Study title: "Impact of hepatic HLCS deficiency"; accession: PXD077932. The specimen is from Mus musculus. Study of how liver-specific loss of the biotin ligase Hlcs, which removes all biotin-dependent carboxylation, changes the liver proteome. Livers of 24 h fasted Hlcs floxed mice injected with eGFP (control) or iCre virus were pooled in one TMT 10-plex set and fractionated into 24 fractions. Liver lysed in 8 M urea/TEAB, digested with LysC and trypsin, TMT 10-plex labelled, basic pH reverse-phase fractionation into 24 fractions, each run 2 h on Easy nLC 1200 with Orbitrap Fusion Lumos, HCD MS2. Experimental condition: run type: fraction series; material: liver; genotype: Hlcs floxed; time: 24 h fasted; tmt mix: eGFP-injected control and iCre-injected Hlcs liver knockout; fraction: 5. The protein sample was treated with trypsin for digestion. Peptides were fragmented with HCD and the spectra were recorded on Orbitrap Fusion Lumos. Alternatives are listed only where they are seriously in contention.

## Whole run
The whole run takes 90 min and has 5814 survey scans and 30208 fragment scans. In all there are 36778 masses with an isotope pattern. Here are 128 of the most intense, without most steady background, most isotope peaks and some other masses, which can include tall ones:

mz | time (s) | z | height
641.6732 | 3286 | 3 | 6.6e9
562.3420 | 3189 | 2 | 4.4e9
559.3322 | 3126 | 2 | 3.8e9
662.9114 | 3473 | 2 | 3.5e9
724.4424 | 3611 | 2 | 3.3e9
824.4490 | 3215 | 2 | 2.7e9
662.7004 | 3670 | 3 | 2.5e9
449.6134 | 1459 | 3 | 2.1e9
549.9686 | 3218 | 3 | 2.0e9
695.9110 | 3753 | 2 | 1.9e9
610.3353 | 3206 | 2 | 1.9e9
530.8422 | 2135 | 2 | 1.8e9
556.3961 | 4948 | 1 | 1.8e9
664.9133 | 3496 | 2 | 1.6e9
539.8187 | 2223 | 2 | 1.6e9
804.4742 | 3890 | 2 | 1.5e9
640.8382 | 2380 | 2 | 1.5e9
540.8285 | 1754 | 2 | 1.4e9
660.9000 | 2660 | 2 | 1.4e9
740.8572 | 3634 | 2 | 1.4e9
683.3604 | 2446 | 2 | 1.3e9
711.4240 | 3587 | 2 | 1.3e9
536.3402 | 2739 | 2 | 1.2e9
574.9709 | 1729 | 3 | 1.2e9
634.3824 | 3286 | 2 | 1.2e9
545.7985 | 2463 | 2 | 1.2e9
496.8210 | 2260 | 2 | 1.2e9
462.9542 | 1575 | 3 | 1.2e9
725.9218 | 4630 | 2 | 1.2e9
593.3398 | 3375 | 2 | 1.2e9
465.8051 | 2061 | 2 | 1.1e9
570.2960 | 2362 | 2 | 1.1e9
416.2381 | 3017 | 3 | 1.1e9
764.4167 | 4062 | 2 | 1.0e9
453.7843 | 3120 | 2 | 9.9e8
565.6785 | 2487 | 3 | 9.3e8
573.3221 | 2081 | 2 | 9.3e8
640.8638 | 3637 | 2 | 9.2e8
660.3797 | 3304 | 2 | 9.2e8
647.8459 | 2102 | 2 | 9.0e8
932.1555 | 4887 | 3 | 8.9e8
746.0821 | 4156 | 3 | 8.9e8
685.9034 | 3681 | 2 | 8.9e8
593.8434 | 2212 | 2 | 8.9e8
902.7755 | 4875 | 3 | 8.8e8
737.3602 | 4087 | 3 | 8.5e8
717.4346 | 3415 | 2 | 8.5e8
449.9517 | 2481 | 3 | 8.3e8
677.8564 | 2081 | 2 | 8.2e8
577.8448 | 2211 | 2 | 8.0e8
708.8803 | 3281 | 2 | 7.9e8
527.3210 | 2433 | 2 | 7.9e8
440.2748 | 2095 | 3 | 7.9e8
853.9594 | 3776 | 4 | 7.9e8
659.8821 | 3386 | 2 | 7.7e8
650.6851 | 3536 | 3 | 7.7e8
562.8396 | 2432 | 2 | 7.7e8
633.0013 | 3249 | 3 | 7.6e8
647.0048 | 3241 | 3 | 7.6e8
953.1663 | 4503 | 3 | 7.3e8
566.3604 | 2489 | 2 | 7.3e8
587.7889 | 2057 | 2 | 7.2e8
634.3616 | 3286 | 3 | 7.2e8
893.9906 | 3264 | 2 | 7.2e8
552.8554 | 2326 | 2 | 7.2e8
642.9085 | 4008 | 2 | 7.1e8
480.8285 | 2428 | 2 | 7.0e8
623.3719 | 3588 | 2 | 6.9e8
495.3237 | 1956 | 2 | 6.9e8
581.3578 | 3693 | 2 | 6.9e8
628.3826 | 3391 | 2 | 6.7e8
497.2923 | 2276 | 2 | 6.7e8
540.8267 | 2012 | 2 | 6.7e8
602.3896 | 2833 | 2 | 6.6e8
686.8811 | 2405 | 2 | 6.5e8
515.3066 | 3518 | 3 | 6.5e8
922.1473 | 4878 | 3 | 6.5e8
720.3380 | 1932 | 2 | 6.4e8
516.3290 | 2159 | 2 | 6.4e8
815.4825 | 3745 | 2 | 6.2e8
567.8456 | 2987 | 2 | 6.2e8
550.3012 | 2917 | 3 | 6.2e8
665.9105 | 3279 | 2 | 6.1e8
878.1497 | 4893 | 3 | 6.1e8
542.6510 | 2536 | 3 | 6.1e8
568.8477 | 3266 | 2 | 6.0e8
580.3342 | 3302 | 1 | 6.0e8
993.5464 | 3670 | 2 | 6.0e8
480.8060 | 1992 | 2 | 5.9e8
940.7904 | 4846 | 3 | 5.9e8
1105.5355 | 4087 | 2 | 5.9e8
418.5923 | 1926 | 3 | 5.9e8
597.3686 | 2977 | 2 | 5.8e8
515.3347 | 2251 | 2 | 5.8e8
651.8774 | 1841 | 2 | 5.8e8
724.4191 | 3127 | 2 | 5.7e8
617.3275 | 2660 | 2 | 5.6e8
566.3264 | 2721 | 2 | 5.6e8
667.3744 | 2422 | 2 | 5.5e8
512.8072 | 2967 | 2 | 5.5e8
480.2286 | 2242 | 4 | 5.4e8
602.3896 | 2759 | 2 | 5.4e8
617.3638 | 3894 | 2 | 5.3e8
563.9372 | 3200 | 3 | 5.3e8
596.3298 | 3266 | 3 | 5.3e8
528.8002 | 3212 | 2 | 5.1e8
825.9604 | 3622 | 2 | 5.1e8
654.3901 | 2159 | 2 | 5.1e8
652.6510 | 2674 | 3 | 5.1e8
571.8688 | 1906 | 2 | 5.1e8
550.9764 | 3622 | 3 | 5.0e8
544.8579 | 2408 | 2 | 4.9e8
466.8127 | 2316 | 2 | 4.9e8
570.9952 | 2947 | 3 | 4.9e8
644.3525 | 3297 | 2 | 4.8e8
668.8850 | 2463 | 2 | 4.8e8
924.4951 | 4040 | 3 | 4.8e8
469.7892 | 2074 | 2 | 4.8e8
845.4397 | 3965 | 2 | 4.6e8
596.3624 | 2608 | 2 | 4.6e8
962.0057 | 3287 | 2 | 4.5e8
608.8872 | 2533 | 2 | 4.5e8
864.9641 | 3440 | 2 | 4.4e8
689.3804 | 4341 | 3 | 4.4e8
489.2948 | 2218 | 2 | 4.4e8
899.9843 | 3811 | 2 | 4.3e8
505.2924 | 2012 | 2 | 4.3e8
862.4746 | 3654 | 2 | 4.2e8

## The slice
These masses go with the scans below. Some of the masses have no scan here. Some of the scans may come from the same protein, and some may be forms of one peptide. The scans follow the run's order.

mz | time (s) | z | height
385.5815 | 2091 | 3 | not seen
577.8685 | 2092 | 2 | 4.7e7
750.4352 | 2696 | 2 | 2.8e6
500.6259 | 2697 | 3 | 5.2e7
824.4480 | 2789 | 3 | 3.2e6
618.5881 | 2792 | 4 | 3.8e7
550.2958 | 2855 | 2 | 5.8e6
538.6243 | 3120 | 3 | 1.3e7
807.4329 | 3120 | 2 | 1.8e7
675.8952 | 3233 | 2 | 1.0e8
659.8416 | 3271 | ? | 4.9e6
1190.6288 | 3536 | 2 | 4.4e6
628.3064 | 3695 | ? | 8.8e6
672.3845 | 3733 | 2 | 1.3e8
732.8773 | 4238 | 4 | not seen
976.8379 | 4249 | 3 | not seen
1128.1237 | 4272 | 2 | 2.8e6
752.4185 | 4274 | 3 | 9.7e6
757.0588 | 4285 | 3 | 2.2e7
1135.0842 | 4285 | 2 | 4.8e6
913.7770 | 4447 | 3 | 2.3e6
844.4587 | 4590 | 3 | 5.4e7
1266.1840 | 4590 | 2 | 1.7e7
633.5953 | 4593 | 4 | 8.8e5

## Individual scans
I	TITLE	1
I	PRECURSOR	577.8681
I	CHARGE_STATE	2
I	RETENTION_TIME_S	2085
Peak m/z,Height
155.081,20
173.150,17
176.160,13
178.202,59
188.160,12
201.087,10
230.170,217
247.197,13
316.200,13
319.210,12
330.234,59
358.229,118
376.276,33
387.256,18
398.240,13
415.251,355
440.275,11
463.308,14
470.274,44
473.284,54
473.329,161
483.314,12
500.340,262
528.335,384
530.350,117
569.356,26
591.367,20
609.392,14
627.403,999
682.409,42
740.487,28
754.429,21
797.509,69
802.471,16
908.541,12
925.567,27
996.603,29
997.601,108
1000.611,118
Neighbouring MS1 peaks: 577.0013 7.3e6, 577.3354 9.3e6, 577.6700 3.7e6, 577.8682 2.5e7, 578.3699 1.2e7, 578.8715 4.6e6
First choice: [+229.1629]-QGIPGPK[+229.1629]
Match probability: 0.80
Could also be: [+229.1629]-QGLPGPK[+229.1629] - 0.20
These differ only by I and L, which have the same mass.
Protein: Cytochrome P450 3A11 (Cyp3a11, Q64459) (or a close relative)
Matched peaks, taking the likeliest candidate: y4 627.403, b3 528.335, b2 415.251, a3 500.340, cleaved tag 230.170, y2 473.329, b1 358.229, y3 530.350, y6 797.509, a1 330.234, b5 682.409, y1 376.276, y5 740.487, parent-NH3²⁺ 569.356, PG internal 155.081, a2 387.256, y4-H2O 609.392

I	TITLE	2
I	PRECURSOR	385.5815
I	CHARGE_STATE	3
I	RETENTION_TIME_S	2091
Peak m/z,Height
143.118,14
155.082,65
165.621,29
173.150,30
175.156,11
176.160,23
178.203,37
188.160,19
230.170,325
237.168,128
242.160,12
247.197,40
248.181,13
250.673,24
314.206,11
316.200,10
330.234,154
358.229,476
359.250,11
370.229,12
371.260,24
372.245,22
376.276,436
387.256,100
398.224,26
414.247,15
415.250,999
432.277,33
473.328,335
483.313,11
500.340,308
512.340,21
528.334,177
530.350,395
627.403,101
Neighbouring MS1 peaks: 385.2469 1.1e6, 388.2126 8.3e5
First choice: [+229.1629]-QGIPGPK[+229.1629]
Match probability: 0.80
Could also be: [+229.1629]-QGLPGPK[+229.1629] - 0.20
These differ only by I and L, which have the same mass.
Protein: Cytochrome P450 3A11 (Cyp3a11, Q64459) (or a close relative)
Matched peaks, taking the likeliest candidate: b2 415.250, b1 358.229, y1 376.276, y3 530.350, y2 473.328, cleaved tag 230.170, a3 500.340, b3 528.334, a1 330.234, y2²⁺ 237.168, y4 627.403, a2 387.256, PG internal 155.082, b2-NH3 398.224, y3-H2O 512.340, y4²⁺ 314.206, y1-NH3 359.250

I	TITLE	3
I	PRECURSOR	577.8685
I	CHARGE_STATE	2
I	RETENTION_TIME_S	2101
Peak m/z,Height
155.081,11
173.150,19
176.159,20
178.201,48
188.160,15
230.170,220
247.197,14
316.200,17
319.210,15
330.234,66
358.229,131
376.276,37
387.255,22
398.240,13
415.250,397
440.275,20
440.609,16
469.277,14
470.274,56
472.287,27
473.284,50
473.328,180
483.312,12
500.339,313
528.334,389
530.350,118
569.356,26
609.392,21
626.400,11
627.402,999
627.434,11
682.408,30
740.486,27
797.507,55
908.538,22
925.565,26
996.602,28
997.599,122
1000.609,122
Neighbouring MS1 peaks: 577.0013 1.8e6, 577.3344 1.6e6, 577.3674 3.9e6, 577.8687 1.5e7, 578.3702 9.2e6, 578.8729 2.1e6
First choice: [+229.1629]-QGIPGPK[+229.1629]
Match probability: 0.80
Could also be: [+229.1629]-QGLPGPK[+229.1629] - 0.20
These differ only by I and L, which have the same mass.
Protein: Cytochrome P450 3A11 (Cyp3a11, Q64459) (or a close relative)
Matched peaks, taking the likeliest candidate: y4 627.402, b2 415.250, b3 528.334, a3 500.339, cleaved tag 230.170, y2 473.328, b1 358.229, y3 530.350, a1 330.234, y6 797.507, y1 376.276, b5 682.408, y5 740.486, parent-NH3²⁺ 569.356, a2 387.255, y4-H2O 609.392, PG internal 155.081

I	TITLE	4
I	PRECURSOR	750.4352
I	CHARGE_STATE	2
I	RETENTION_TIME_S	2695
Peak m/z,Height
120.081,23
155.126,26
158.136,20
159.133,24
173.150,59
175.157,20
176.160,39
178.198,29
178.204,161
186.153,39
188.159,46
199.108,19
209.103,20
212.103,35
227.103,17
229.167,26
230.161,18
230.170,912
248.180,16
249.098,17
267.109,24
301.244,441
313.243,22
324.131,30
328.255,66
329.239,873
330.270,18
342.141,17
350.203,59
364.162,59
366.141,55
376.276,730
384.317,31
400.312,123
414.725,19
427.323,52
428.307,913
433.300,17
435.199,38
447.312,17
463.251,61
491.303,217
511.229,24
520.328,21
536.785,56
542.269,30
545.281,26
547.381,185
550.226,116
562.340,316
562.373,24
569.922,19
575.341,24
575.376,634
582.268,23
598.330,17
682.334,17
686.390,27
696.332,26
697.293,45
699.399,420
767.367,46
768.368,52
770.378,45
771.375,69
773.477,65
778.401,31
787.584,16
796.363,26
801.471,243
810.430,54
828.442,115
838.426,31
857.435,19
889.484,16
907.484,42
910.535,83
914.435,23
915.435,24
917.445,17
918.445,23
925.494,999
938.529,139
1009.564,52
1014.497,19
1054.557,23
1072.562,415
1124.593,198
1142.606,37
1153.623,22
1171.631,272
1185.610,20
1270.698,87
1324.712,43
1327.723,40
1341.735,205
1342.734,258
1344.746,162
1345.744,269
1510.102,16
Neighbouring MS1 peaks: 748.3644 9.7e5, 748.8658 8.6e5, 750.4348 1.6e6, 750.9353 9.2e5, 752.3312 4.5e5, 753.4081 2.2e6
First choice: [+229.1629]-VVFPEHADK[+229.1629]
Match probability: 0.99
Protein: FGGY carbohydrate kinase domain-containing protein (Fggy, A2AJL3)
Matched peaks: y6 925.494, b2 428.307, cleaved tag 230.170, b1 329.239, y1 376.276, b3 575.376, a1 301.244, y4 699.399, y7 1072.562, y3 562.340, y8 1171.631, b5 801.471, y2 491.303, b8 1124.593, a3 547.381, b6 938.529, a2 400.312, PEHAD internal 550.226, y5 828.442, a6 910.535, a5 773.477, y6²⁺ 463.251, PEH internal 364.162, y4²⁺ 350.203, y7²⁺ 536.785, y5-H2O 810.430, b7 1009.564, y6-H2O 907.484, PEHA internal 435.199, HAD internal 324.131, EH internal 267.109, FPEH internal 511.229, immonium F 120.081, y7-H2O 1054.557, y8-H2O 1153.623, HA internal 209.103, PE-CO internal 199.108, y5²⁺ 414.725, EH-H2O internal 249.098, PE internal 227.103

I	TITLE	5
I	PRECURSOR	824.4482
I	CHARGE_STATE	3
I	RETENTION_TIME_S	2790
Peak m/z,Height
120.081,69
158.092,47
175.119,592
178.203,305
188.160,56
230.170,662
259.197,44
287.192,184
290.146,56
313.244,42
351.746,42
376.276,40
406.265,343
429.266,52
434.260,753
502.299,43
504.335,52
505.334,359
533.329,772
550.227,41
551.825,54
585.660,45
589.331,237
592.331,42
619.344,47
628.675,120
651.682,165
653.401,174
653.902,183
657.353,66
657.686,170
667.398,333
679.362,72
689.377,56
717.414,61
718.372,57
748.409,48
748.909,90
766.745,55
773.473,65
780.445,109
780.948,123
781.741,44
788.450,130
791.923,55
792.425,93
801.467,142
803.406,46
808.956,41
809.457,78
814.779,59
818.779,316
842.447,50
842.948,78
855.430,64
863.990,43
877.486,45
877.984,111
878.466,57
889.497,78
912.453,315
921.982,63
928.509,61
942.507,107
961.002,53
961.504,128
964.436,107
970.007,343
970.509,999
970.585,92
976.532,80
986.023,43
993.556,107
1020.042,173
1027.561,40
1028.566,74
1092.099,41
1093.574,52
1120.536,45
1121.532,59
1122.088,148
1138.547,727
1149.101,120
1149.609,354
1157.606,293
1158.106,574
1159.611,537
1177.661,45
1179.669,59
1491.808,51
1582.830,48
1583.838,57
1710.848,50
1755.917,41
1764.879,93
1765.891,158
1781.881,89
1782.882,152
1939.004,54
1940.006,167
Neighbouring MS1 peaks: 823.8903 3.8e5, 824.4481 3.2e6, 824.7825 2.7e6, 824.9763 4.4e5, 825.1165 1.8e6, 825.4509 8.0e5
First choice: [+229.1629]-GFVPSATSK[+229.1629]PEGHESLVDR
Match probability: 0.99
Protein: Valine--tRNA ligase (Vars1, Q9Z1Q9)
Matched peaks: b3 533.329, b2 434.260, y10 1138.547, cleaved tag 230.170, y1 175.119, a3 505.334, y16²⁺ 970.007, a2 406.265, b9²⁺ 667.398, parent-NH3³⁺ 818.779, y8 912.453, y5 589.331, b1 287.192, PSATSK[+229.1629] internal 801.467, b6 788.450, y16-NH3²⁺ 961.504, b11²⁺ iso1 780.948, b11²⁺ 780.445, y12²⁺ iso1 792.425, b8 976.532, b12²⁺ iso1 809.457, b7 889.497, y13²⁺ iso1 842.948, immonium F 120.081, y7 855.430, b5 717.414, y10-NH3 1121.532, y6 718.372, y12 iso1 1583.838, y2 290.146, y12²⁺ 791.923, y16 1939.004, y16-H2O²⁺ 961.002, y13²⁺ 842.447, y11²⁺ 748.409, y12 1582.830, y1-NH3 158.092, y10-H2O 1120.536, b13²⁺ 877.486, a1 259.197, y4 502.299, PEGHE internal 550.227, b12²⁺ 808.956

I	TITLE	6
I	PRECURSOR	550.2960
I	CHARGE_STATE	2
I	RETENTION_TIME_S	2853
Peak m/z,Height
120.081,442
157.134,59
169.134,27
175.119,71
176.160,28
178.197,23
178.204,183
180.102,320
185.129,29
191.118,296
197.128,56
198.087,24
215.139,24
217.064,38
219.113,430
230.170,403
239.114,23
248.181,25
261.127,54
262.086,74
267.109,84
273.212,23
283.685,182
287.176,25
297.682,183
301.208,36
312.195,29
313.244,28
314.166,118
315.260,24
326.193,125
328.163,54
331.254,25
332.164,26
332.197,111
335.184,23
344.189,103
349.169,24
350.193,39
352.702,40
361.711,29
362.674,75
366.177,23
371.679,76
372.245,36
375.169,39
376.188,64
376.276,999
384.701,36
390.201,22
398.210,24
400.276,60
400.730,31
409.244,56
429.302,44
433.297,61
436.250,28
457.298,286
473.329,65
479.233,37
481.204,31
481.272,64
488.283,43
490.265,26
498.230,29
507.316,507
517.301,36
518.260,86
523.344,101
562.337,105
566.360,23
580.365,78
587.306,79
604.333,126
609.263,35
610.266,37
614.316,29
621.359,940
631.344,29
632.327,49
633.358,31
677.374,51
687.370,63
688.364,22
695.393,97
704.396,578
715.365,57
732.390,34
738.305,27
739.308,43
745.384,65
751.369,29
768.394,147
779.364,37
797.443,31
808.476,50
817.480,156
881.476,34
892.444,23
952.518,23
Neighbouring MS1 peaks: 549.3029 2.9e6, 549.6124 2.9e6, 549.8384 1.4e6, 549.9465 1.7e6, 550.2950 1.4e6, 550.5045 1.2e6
First choice: FALM[+15.9949]NMK[+229.1629]
Match probability: 0.99
Protein: Cytochrome P450 3A11 (Cyp3a11, Q64459) (or a close relative)
Matched peaks: y1 376.276, y3 621.359, y4-CH4SO 704.396, y2 507.316, immonium F 120.081, b2 219.113, cleaved tag 230.170, a2 191.118, y5-CH4SO 817.480, y4 768.394, y3-NH3 604.333, b3 332.197, M[+15.9949]N internal 262.086, y4-NH3²⁺ 376.188, AL-CO internal 157.134, LM[+15.9949] internal 261.127, y4-CH4SO²⁺ 352.702, LM[+15.9949]N internal 375.169, b4 479.233, y4²⁺ 384.701, y5 881.476, y4-NH3 751.369, AL internal 185.129, ALM[+15.9949] internal 332.164, y6 952.518

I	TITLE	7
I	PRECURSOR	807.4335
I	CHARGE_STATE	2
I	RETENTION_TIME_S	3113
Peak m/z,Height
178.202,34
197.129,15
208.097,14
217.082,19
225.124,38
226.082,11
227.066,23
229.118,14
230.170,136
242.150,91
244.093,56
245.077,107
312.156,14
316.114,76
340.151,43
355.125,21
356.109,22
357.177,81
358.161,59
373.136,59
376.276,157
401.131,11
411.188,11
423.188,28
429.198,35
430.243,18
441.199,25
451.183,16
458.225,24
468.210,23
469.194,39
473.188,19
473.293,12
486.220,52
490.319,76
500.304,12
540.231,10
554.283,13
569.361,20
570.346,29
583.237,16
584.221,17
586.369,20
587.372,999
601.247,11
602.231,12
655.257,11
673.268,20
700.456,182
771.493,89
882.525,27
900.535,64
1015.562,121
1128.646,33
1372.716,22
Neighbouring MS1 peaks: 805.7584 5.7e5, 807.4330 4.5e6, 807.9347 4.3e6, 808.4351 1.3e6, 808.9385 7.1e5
First choice: LQDEIDEALPNK[+229.1629]
Match probability: 0.99
Protein: Cytochrome P450 3A11 (Cyp3a11, Q64459)
Matched peaks: y3 587.372, y4 700.456, y1 376.276, cleaved tag 230.170, y7 1015.562, DE internal 245.077, b2 242.150, y5 771.493, b3 357.177, DEA internal 316.114, y2 490.319, y6 900.535, QDE internal 373.136, DEI internal 358.161, QD internal 244.093, b4 486.220, b3-NH3 340.151, b4-NH3 469.194, b2-NH3 225.124, IDEA internal 429.198, y8 1128.646, y3-NH3 570.346, y6-H2O 882.525, a4 458.225, DE-H2O internal 227.066, b4-H2O 468.210, y10 1372.716, QDE-H2O internal 355.125, y3-H2O 569.361, DE-CO internal 217.082, DEID internal 473.188, ID internal 229.118, y2-NH3 473.293

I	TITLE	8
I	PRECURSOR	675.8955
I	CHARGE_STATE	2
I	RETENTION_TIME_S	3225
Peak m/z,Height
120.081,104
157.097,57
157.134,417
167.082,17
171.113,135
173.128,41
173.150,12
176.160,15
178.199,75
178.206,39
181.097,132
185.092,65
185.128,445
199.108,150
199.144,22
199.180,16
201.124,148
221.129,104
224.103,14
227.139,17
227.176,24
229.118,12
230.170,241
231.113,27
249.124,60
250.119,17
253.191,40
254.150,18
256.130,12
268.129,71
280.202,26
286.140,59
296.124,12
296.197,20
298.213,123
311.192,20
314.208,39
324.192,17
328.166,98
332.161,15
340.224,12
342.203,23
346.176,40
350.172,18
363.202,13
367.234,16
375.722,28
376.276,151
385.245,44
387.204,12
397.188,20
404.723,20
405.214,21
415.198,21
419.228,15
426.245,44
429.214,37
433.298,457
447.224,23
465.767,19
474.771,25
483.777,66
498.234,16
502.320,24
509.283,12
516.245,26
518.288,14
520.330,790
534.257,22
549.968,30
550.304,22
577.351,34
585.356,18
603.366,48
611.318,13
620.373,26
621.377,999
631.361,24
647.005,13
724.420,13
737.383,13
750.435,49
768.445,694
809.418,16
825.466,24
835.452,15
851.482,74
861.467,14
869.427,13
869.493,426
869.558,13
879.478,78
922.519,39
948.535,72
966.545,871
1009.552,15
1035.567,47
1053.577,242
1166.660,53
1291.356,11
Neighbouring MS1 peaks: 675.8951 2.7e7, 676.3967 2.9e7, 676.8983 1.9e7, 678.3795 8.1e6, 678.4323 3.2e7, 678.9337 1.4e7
First choice: ALLSPTFTSGK[+229.1629]
Match probability: 0.99
Protein: Cytochrome P450 3A11 (Cyp3a11, Q64459) (or a close relative)
Matched peaks: y4 621.377, y7 966.545, y3 520.330, y5 768.445, y2 433.298, b2 185.128, y6 869.493, a2 157.134, y8 1053.577, cleaved tag 230.170, y1 376.276, PT internal 199.108, LS internal 201.124, PT-CO internal 171.113, PT-H2O internal 181.097, b3 298.213, immonium F 120.081, TF-CO internal 221.129, PTF-H2O internal 328.166, y6-H2O 851.482, y7-H2O 948.535, SPT-H2O internal 268.129, y7²⁺ 483.777, SP internal 185.092, TF internal 249.124, SPT internal 286.140, SP-CO internal 157.097, y9 1166.660, y5-H2O 750.435, y4-H2O 603.366, y8-H2O 1035.567, b4 385.245, y6-H2O²⁺ 426.245, LS-CO internal 173.128, PTF internal 346.176, LLS internal 314.208, y5-H2O²⁺ 375.722, TF-H2O internal 231.113, b3-H2O 280.202, y7-H2O²⁺ 474.771, y3-H2O 502.320, LL internal 227.176, PTFT internal 447.224, PTFTS internal 534.257, LLS-H2O internal 296.197, TFT internal 350.172, SP-H2O internal 167.082, LL-CO internal 199.180, b4-H2O 367.234, TFT-H2O internal 332.161, y8-H2O²⁺ 518.288

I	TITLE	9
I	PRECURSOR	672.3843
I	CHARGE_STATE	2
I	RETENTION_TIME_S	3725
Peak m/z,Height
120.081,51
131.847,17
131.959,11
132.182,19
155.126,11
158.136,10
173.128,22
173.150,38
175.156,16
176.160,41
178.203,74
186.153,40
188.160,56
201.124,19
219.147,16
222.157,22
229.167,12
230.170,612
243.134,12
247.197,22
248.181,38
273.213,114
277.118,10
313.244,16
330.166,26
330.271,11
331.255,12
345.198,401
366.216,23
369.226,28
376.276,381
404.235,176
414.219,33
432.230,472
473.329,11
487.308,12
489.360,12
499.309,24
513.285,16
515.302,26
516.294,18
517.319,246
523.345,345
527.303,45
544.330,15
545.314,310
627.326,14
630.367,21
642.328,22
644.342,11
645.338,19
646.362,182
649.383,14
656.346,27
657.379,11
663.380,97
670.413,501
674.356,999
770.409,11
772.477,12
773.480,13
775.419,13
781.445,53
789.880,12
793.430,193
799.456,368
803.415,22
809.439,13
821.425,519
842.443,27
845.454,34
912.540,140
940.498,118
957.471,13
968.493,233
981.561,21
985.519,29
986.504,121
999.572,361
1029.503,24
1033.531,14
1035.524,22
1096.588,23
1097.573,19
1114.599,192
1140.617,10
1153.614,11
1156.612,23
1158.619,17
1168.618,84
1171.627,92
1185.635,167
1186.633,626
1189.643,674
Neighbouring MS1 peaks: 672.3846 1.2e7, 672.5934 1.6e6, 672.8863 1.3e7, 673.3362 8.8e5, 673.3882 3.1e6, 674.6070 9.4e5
First choice: [+229.1629]-DSIEFFK[+229.1629]
Match probability: 0.99
Protein: Cytochrome P450 3A11 (Cyp3a11, Q64459) (or a close relative)
Matched peaks: b4 674.356, cleaved tag 230.170, b5 821.425, y3 670.413, b2 432.230, b1 345.198, y1 376.276, y4 799.456, y6 999.572, y2 523.345, b3 545.314, a3 517.319, b6 968.493, a5 793.430, a4 646.362, a2 404.235, y5 912.540, a6 940.498, parent-H2O²⁺ 663.380, y4-H2O 781.445, immonium F 120.081, b3-H2O 527.303, b2-H2O 414.219, b4-H2O 656.346, SIE internal 330.166, SI-CO internal 173.128, b5-H2O 803.415, y6-H2O 981.561, SI internal 201.124, IE internal 243.134, EF internal 277.118

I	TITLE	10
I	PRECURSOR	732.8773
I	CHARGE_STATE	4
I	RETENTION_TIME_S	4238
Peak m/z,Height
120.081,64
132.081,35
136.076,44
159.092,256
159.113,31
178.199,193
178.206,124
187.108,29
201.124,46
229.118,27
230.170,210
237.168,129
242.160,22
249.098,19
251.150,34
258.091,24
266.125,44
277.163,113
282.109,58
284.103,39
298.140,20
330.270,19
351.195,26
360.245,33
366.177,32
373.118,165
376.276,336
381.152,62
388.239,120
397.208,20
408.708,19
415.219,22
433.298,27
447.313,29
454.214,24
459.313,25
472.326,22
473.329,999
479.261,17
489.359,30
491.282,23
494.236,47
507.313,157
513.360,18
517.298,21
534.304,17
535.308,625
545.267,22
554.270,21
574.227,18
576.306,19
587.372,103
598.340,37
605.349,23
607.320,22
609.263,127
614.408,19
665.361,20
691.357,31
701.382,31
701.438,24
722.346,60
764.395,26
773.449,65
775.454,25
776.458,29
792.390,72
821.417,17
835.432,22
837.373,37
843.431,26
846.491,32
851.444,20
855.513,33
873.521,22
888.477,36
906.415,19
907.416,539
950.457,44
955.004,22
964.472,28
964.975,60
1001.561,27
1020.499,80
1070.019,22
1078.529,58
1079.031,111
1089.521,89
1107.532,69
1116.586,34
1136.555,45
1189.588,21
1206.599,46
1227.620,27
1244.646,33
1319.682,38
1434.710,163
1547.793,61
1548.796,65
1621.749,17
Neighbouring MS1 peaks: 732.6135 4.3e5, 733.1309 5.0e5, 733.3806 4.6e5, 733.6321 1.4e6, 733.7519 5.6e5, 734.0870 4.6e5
First choice: [+229.1629]-GTFPC[+57.0215]DISVLDIHQDLDWNPK[+229.1629]
Match probability: 0.99
Protein: Ubiquitin carboxyl-terminal hydrolase 47 (Usp47, Q8BY87)
Matched peaks: y2 473.329, b3 535.308, b6 907.416, y1 376.276, immonium W 159.092, cleaved tag 230.170, PC[+57.0215]D internal 373.118, b11 1434.710, a3 507.313, y2²⁺ 237.168, b2 388.239, b17²⁺ iso1 1079.031, y3 587.372, b8-H2O 1089.521, b7 1020.499, b5 792.390, b8 1107.532, y4 773.449, b12 iso1 1548.796, immonium F 120.081, HQD internal 381.152, b12 1547.793, b15²⁺ iso1 964.975, b17²⁺ 1078.529, DIHQ internal 494.236, b9 1206.599, IS internal 201.124, HQ internal 266.125, b10 1319.682, y5 888.477, y7 1116.586, IH internal 251.150, y8 1244.646, a2 360.245, DIH internal 366.177, SV-CO internal 159.113, y9²⁺ 691.357, SV internal 187.108, b15²⁺ 964.472, y6 1001.561, y8-NH3 1227.620, DI internal 229.118, a5 764.395, PC[+57.0215] internal 258.091, b17-NH3²⁺ 1070.019, y14²⁺ 955.004, DISV internal 415.219, b3-H2O 517.298, LDIH internal 479.261

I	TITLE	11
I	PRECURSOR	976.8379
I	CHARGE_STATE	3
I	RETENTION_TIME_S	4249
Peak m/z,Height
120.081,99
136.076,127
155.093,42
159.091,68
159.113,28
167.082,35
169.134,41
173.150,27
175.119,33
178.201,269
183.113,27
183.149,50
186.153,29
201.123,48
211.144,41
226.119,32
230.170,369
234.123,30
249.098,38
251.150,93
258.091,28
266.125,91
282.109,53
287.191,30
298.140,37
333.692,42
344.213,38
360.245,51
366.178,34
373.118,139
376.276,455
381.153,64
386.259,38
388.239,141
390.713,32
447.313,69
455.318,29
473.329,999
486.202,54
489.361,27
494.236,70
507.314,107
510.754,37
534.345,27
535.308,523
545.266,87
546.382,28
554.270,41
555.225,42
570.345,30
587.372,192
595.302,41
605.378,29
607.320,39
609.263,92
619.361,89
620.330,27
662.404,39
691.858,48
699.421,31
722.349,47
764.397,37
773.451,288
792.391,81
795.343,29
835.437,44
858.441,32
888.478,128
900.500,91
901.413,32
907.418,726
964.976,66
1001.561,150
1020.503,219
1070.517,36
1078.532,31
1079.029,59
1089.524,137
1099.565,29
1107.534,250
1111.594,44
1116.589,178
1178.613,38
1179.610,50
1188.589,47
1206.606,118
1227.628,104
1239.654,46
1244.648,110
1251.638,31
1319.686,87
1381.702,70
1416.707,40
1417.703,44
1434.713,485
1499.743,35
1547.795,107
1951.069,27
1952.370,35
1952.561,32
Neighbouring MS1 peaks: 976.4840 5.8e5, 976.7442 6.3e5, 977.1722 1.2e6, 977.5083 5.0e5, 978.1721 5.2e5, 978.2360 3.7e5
The same neutral mass as scan 10, at another charge and at about the same time. Recurring here: scan 10's y1, y2, y3, y4, y5, y6, y7 and y8.
First choice: [+229.1629]-GTFPC[+57.0215]DISVLDIHQDLDWNPK[+229.1629]
Match probability: 0.99
Protein: Ubiquitin carboxyl-terminal hydrolase 47 (Usp47, Q8BY87)
Matched peaks: y2 473.329, b6 907.418, b3 535.308, b11 1434.713, y1 376.276, cleaved tag 230.170, y4 773.451, b8 1107.534, b7 1020.503, y3 587.372, y7 1116.589, y6 1001.561, b2 388.239, PC[+57.0215]D internal 373.118, b8-H2O 1089.524, y5 888.478, b9 1206.606, y8 1244.648, b12 1547.795, a3 507.314, y8-NH3 1227.628, immonium F 120.081, IH internal 251.150, HQ internal 266.125, b10 1319.686, b5 792.391, y9 1381.702, DIHQ internal 494.236, immonium W 159.091, HQD internal 381.153, b17²⁺ iso1 1079.029, PC[+57.0215]DI internal 486.202, a2 360.245, a9 iso1 1179.610, IS internal 201.123, b9-H2O 1188.589, b11-H2O iso1 1417.703, b11-H2O 1416.707, a9 1178.613, a5 764.397, DIH internal 366.178, b17²⁺ 1078.532, b1 287.191, y3-NH3 570.345, y7-NH3 1099.565, y2-H2O 455.318, PC[+57.0215] internal 258.091, IS-H2O internal 183.113

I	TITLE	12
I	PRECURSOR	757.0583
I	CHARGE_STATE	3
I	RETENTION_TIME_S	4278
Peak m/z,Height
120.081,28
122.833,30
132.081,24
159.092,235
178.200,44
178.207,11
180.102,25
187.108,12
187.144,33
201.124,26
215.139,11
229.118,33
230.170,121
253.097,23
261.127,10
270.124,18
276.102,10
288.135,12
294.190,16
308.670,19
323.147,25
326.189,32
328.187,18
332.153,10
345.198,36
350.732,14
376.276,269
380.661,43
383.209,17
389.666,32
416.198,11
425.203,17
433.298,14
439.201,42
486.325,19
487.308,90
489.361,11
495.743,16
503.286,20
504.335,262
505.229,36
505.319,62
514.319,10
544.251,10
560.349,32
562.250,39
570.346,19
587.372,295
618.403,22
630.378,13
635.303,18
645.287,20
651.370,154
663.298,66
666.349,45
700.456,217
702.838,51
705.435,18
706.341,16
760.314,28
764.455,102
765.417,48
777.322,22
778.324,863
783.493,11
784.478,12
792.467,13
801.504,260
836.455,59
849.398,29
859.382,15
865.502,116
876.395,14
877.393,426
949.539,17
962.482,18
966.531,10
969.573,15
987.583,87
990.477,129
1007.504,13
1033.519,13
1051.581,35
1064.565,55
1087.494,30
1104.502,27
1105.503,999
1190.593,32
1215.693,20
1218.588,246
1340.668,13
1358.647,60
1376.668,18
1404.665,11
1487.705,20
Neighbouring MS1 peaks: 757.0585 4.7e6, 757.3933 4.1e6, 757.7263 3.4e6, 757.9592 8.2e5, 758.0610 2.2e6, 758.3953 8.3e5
First choice: [+229.1629]-DC[+57.0215]GTDVLDLWTLM[+15.9949]QK[+229.1629]
Match probability: 0.99
Protein: Isoamyl acetate-hydrolyzing esterase 1 homolog (Iah1, Q9DB29)
Matched peaks: b8 1105.503, b5 778.324, b6 877.393, y3-CH4SO 587.372, y1 376.276, y2 504.335, y5-CH4SO 801.504, b9 1218.588, immonium W 159.092, y4-CH4SO 700.456, y3 651.370, b7 990.477, cleaved tag 230.170, y5 865.502, y4 764.455, y2-NH3 487.308, y6-CH4SO 987.583, b4 663.298, b3 562.250, b1 345.198, b2 505.229, y6 1051.581, TL-CO internal 187.144, LD internal 229.118, a9 1190.593, y3²⁺ 326.189, b8-H2O 1087.494, a6 849.398, b5-H2O 760.314, LD-CO internal 201.124, b4-H2O 645.287, y8-CH4SO 1215.693, b11-H2O 1487.705, y2-H2O 486.325, DVL internal 328.187, a4 635.303, a7 962.482, a10 1376.668, WT-H2O internal 270.124, y3-CH4SO²⁺ 294.190, b6-H2O 859.382, WT internal 288.135, b10 1404.665, TL internal 215.139, M[+15.9949]Q internal 276.102, LM[+15.9949] internal 261.127
Probably co-isolated: [+229.1629]-LC[+57.0215]YVALDFEQEM[+15.9949]ATAASSSSLEK[+229.1629] [z=4] - b2 503.286, y2 505.319, y3 618.403, b3 666.349, y4 705.435, b4 765.417, y5 792.467, b5 836.455, b6 949.539, y7 966.531, b7 1064.565

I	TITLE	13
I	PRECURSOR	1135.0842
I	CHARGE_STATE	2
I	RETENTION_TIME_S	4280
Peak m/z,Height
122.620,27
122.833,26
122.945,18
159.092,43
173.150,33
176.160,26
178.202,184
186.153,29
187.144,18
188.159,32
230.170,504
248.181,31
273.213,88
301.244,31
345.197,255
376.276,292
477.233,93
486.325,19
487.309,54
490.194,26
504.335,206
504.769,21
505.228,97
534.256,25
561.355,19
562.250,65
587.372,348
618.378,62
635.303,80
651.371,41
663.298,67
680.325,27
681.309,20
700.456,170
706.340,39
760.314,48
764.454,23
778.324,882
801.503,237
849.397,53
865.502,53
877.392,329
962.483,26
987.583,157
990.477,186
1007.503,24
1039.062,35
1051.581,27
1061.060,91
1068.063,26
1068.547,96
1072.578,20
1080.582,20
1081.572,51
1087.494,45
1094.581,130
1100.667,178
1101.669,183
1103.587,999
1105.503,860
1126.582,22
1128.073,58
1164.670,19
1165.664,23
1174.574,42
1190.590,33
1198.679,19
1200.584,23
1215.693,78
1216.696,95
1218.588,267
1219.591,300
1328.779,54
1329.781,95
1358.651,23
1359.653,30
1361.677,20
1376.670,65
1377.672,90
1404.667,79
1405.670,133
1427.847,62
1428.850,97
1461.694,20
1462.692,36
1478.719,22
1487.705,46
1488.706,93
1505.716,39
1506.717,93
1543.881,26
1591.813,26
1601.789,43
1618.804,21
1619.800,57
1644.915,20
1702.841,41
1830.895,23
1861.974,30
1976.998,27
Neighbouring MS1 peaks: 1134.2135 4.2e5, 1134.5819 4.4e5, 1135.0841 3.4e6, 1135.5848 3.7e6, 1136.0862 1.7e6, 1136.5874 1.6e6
The same neutral mass as scan 12, at another charge and at about the same time. Shared peaks include scan 12's b9, b10, y1, y2, y3, y4, y5 and y6.
First choice: [+229.1629]-DC[+57.0215]GTDVLDLWTLM[+15.9949]QK[+229.1629]
Match probability: 0.99
Protein: Isoamyl acetate-hydrolyzing esterase 1 homolog (Iah1, Q9DB29)
Matched peaks: b5 778.324, b8 1105.503, cleaved tag 230.170, y3-CH4SO 587.372, b6 877.392, b9 iso1 1219.591, y1 376.276, b9 1218.588, b1 345.197, y5-CH4SO 801.503, y2 504.335, b7 990.477, y7-CH4SO iso1 1101.669, y7-CH4SO 1100.667, y4-CH4SO 700.456, y6-CH4SO 987.583, b10 iso1 1405.670, b2 505.228, y10-CH4SO iso1 1428.850, y8-CH4SO iso1 1216.696, a2 477.233, a10 iso1 1377.672, a4 635.303, b10 1404.667, y8-CH4SO 1215.693, b4 663.298, a10 1376.670, b3 562.250, y10-CH4SO 1427.847, y2-NH3 487.309, y9-CH4SO 1328.779, y5 865.502, a6 849.397, b5-H2O 760.314, b11-H2O 1487.705, b8-H2O 1087.494, immonium W 159.092, y3 651.371, b11 1505.716, a9 1190.590, y6 1051.581, a7 962.483, a3 534.256, y4 764.454, y7 iso1 1165.664, b9-H2O 1200.584, b12 1618.804, y2-H2O 486.325, y7 1164.670

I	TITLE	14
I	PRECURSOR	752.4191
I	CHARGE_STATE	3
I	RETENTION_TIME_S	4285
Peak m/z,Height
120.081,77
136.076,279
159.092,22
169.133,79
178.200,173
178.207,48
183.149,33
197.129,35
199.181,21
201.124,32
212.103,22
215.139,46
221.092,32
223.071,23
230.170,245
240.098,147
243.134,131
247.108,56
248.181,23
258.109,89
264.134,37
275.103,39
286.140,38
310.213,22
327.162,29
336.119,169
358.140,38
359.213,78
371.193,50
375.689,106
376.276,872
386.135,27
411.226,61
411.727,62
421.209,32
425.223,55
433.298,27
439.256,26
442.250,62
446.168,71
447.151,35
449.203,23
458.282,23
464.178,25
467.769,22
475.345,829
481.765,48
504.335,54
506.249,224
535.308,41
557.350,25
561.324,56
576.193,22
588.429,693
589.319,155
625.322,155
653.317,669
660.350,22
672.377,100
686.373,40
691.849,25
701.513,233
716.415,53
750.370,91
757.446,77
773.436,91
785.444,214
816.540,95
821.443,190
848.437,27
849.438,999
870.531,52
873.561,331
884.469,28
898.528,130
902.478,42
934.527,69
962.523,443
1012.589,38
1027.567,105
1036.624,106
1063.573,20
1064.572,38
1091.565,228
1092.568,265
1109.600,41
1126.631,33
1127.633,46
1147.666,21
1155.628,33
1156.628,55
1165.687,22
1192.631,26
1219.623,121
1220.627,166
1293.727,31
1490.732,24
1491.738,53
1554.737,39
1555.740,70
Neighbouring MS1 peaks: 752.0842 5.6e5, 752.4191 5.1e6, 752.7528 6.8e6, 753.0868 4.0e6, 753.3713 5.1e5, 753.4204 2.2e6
First choice: [+229.1629]-EM[+15.9949]FPVIEQYGDILVK[+229.1629]
Match probability: 0.99
Protein: Cytochrome P450 3A11 (Cyp3a11, Q64459) (or a close relative)
Matched peaks: b5 849.438, y1 376.276, y2 475.345, y3 588.429, b3 653.317, b6 962.523, y6 873.561, immonium Y 136.076, b7 iso1 1092.568, cleaved tag 230.170, y4 701.513, b7 1091.565, b2 506.249, b5-CH4SO 785.444, a5 821.443, YGD internal 336.119, b8 iso1 1220.627, b3-CH4SO 589.319, a3 625.322, EQ-H2O internal 240.098, IE internal 243.134, b6-CH4SO 898.528, b8 1219.623, y7 1036.624, b7-CH4SO 1027.567, y5 816.540, b4 750.370, EQ internal 258.109, PV-CO internal 169.133, b1 359.213, immonium F 120.081, b11 iso1 1555.740, a6 934.527, b2-CH4SO 442.250, IEQ internal 371.193, IE-CO internal 215.139, b4-CH4SO 686.373, b11 1554.737, GDI internal 286.140, PV internal 197.129, b8-CH4SO 1155.628, YG internal 221.092, y9 1293.727, PVIE internal 439.256, QYGD internal 464.178, b11-CH4SO 1490.732, YGDI internal 449.203, PVI internal 310.213, y8-NH3 1147.666, a7 1063.573

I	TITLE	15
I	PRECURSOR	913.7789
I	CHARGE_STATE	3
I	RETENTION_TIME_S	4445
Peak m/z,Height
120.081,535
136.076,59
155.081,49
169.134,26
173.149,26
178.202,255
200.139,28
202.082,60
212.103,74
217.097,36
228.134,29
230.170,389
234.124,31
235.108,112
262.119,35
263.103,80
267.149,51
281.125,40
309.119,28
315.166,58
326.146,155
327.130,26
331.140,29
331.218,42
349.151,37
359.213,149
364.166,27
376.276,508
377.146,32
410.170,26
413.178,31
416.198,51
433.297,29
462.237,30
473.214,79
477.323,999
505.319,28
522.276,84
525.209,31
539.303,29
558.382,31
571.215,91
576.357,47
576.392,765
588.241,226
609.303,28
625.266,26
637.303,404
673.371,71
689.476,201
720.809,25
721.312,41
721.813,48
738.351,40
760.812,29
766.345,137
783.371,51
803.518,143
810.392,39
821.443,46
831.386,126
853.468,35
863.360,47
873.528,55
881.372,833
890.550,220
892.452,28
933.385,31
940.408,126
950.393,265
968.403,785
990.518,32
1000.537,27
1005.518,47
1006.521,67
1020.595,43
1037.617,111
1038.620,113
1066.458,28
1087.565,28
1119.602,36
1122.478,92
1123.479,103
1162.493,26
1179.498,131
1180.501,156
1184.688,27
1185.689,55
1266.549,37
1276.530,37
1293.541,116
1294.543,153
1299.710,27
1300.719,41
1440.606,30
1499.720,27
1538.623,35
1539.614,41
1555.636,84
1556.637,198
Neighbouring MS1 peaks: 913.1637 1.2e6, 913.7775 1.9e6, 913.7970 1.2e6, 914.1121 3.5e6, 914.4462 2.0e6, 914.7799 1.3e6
First choice: [+229.1629]-EYDEDSPGGNFDFFSNLVTK[+229.1629]
Match probability: 0.99
Protein: Epimerase family protein SDR39U1 (Sdr39u1, Q5M8N4)
Matched peaks: y2 477.323, b5 881.372, b6 968.403, y3 576.392, immonium F 120.081, y1 376.276, b3 637.303, cleaved tag 230.170, b6-H2O 950.393, PGGNFD internal 588.241, y6 890.550, y4 689.476, b9 iso1 1180.501, PGGN internal 326.146, b10 iso1 1294.543, b1 359.213, y5 803.518, b4 766.345, b9 1179.498, a6 940.408, b10 1293.541, y7 iso1 1038.620, FS internal 235.108, y7 1037.617, b8 iso1 1123.479, b8 1122.478, b2 522.276, b12 1555.636, FD internal 263.103, PGGNF internal 473.214, PGG internal 212.103, SN internal 202.082, immonium Y 136.076, SNL internal 315.166, y6-NH3 873.528, PG internal 155.081, b5-H2O 863.360, y7-NH3 1020.595, a1 331.218, b12-NH3 iso1 1539.614, y9 iso1 1300.719, a4 738.351, FSN internal 349.151, FS-H2O internal 217.097, b12-NH3 1538.623, NF internal 262.119, NFD internal 377.146, y3-H2O 558.382, NF-CO internal 234.124, b11 1440.606, FSNL internal 462.237, FSN-H2O internal 331.140, NL internal 228.134, NL-CO internal 200.139, a3 609.303, y9 1299.710, y8 1184.688, FDF internal 410.170

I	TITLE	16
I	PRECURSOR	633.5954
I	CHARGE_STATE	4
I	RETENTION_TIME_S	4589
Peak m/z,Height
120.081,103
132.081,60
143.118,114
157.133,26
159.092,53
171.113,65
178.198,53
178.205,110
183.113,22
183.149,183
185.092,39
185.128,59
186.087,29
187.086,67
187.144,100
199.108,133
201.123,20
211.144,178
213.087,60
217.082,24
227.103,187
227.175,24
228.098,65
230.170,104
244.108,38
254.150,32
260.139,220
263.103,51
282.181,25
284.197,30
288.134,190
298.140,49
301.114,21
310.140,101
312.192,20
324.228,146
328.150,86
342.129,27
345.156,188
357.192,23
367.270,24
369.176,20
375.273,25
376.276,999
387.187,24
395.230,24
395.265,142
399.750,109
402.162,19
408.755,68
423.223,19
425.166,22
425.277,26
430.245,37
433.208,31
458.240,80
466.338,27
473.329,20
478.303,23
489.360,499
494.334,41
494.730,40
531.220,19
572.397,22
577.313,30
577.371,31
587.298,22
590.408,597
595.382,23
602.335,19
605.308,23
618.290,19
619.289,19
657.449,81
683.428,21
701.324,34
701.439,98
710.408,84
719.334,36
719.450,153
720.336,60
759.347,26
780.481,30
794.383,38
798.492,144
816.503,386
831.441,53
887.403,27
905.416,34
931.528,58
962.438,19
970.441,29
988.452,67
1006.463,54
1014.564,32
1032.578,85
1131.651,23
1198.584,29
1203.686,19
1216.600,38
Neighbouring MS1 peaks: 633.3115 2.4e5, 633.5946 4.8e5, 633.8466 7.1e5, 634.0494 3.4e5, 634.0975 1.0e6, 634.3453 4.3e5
First choice: TWGLFDGQTPLLAVTDPETIK[+229.1629]
Match probability: 0.99
Protein: Cytochrome P450 3A11 (Cyp3a11, Q64459)
Matched peaks: y1 376.276, y3 590.408, y2 489.360, y5 816.503, a2 260.139, b2 288.134, b3 345.156, PE internal 227.103, PL-CO internal 183.149, PL internal 211.144, y4 719.450, PLL internal 324.228, y5-H2O 798.492, PLLA internal 395.265, TP internal 199.108, GL-CO internal 143.118, y5-H2O²⁺ 399.750, cleaved tag 230.170, immonium F 120.081, PET-H2O internal 310.140, y4-H2O 701.439, PET internal 328.150, y7 1032.578, b4 458.240, y5²⁺ 408.755, b9-H2O 988.452, GL internal 171.113, DP internal 213.087, b6 720.336, LA internal 185.128, y6 931.528, b9 1006.463, immonium W 159.092, FD internal 263.103, PLLAV internal 494.334, DP-CO internal 185.092, b11 1216.600, WG internal 244.108, a4 430.245, b8 905.416, y7-H2O 1014.564, GLFD internal 433.208, LAV internal 284.197, a5 577.313, GQ internal 186.087, b11-H2O 1198.584, b8-H2O 887.403, DPE internal 342.129, TPLL internal 425.277, b7-H2O 759.347, LA-CO internal 157.133, TD internal 217.082, LL internal 227.175, AVTD internal 387.187, PLLAVT internal 595.382, b5 605.308, y8 1131.651, WGL internal 357.192, y3-H2O 572.397, VT-H2O internal 183.113, b5-H2O 587.298, DGQ internal 301.114, VT internal 201.123, TPL internal 312.192, DGQT internal 402.162

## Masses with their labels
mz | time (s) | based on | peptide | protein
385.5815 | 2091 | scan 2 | [+229.1629]-QGIPGPK[+229.1629] (I or L uncertain) | Cyp3a11 (or a close relative)
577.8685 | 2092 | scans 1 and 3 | [+229.1629]-QGIPGPK[+229.1629] (I or L uncertain) | Cyp3a11 (or a close relative)
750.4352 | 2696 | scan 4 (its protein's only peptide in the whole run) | [+229.1629]-VVFPEHADK[+229.1629] | Fggy (rests on one peptide)
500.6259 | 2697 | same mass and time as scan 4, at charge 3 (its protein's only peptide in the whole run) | [+229.1629]-VVFPEHADK[+229.1629] | Fggy (rests on one peptide)
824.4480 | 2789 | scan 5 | [+229.1629]-GFVPSATSK[+229.1629]PEGHESLVDR | Vars1
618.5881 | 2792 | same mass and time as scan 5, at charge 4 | [+229.1629]-GFVPSATSK[+229.1629]PEGHESLVDR | Vars1
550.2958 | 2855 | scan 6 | FALM[+15.9949]NMK[+229.1629] | Cyp3a11 (or a close relative)
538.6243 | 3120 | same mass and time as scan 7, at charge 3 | LQDEIDEALPNK[+229.1629] | Cyp3a11
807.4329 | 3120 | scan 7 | LQDEIDEALPNK[+229.1629] | Cyp3a11
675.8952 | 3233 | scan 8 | ALLSPTFTSGK[+229.1629] | Cyp3a11 (or a close relative)
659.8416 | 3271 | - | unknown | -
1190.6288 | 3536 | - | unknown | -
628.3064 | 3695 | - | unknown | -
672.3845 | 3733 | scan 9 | [+229.1629]-DSIEFFK[+229.1629] | Cyp3a11 (or a close relative)
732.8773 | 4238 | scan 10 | [+229.1629]-GTFPC[+57.0215]DISVLDIHQDLDWNPK[+229.1629] | Usp47
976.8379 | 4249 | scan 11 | [+229.1629]-GTFPC[+57.0215]DISVLDIHQDLDWNPK[+229.1629] | Usp47
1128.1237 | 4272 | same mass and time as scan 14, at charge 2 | [+229.1629]-EM[+15.9949]FPVIEQYGDILVK[+229.1629] | Cyp3a11 (or a close relative)
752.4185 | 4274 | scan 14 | [+229.1629]-EM[+15.9949]FPVIEQYGDILVK[+229.1629] | Cyp3a11 (or a close relative)
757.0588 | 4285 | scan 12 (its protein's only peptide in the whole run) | [+229.1629]-DC[+57.0215]GTDVLDLWTLM[+15.9949]QK[+229.1629] | Iah1 (rests on one peptide)
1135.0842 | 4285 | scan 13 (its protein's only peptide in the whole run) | [+229.1629]-DC[+57.0215]GTDVLDLWTLM[+15.9949]QK[+229.1629] | Iah1 (rests on one peptide)
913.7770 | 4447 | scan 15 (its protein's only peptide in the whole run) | [+229.1629]-EYDEDSPGGNFDFFSNLVTK[+229.1629] | Sdr39u1 (rests on one peptide)
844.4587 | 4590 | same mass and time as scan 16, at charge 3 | TWGLFDGQTPLLAVTDPETIK[+229.1629] | Cyp3a11
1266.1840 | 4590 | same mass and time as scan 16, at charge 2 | TWGLFDGQTPLLAVTDPETIK[+229.1629] | Cyp3a11
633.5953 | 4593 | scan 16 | TWGLFDGQTPLLAVTDPETIK[+229.1629] | Cyp3a11

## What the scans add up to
- Scans 1, 2, 3, 6, 7, 8, 9, 14 and 16: 7 peptides of Cytochrome P450 3A11 (Cyp3a11, Q64459). These scans cover residues 36-42, 71-91, 131-141, 144-158, 244-250, 332-343 and 448-454 of its 504 residues. 5 of the peptides could also come from a close relative.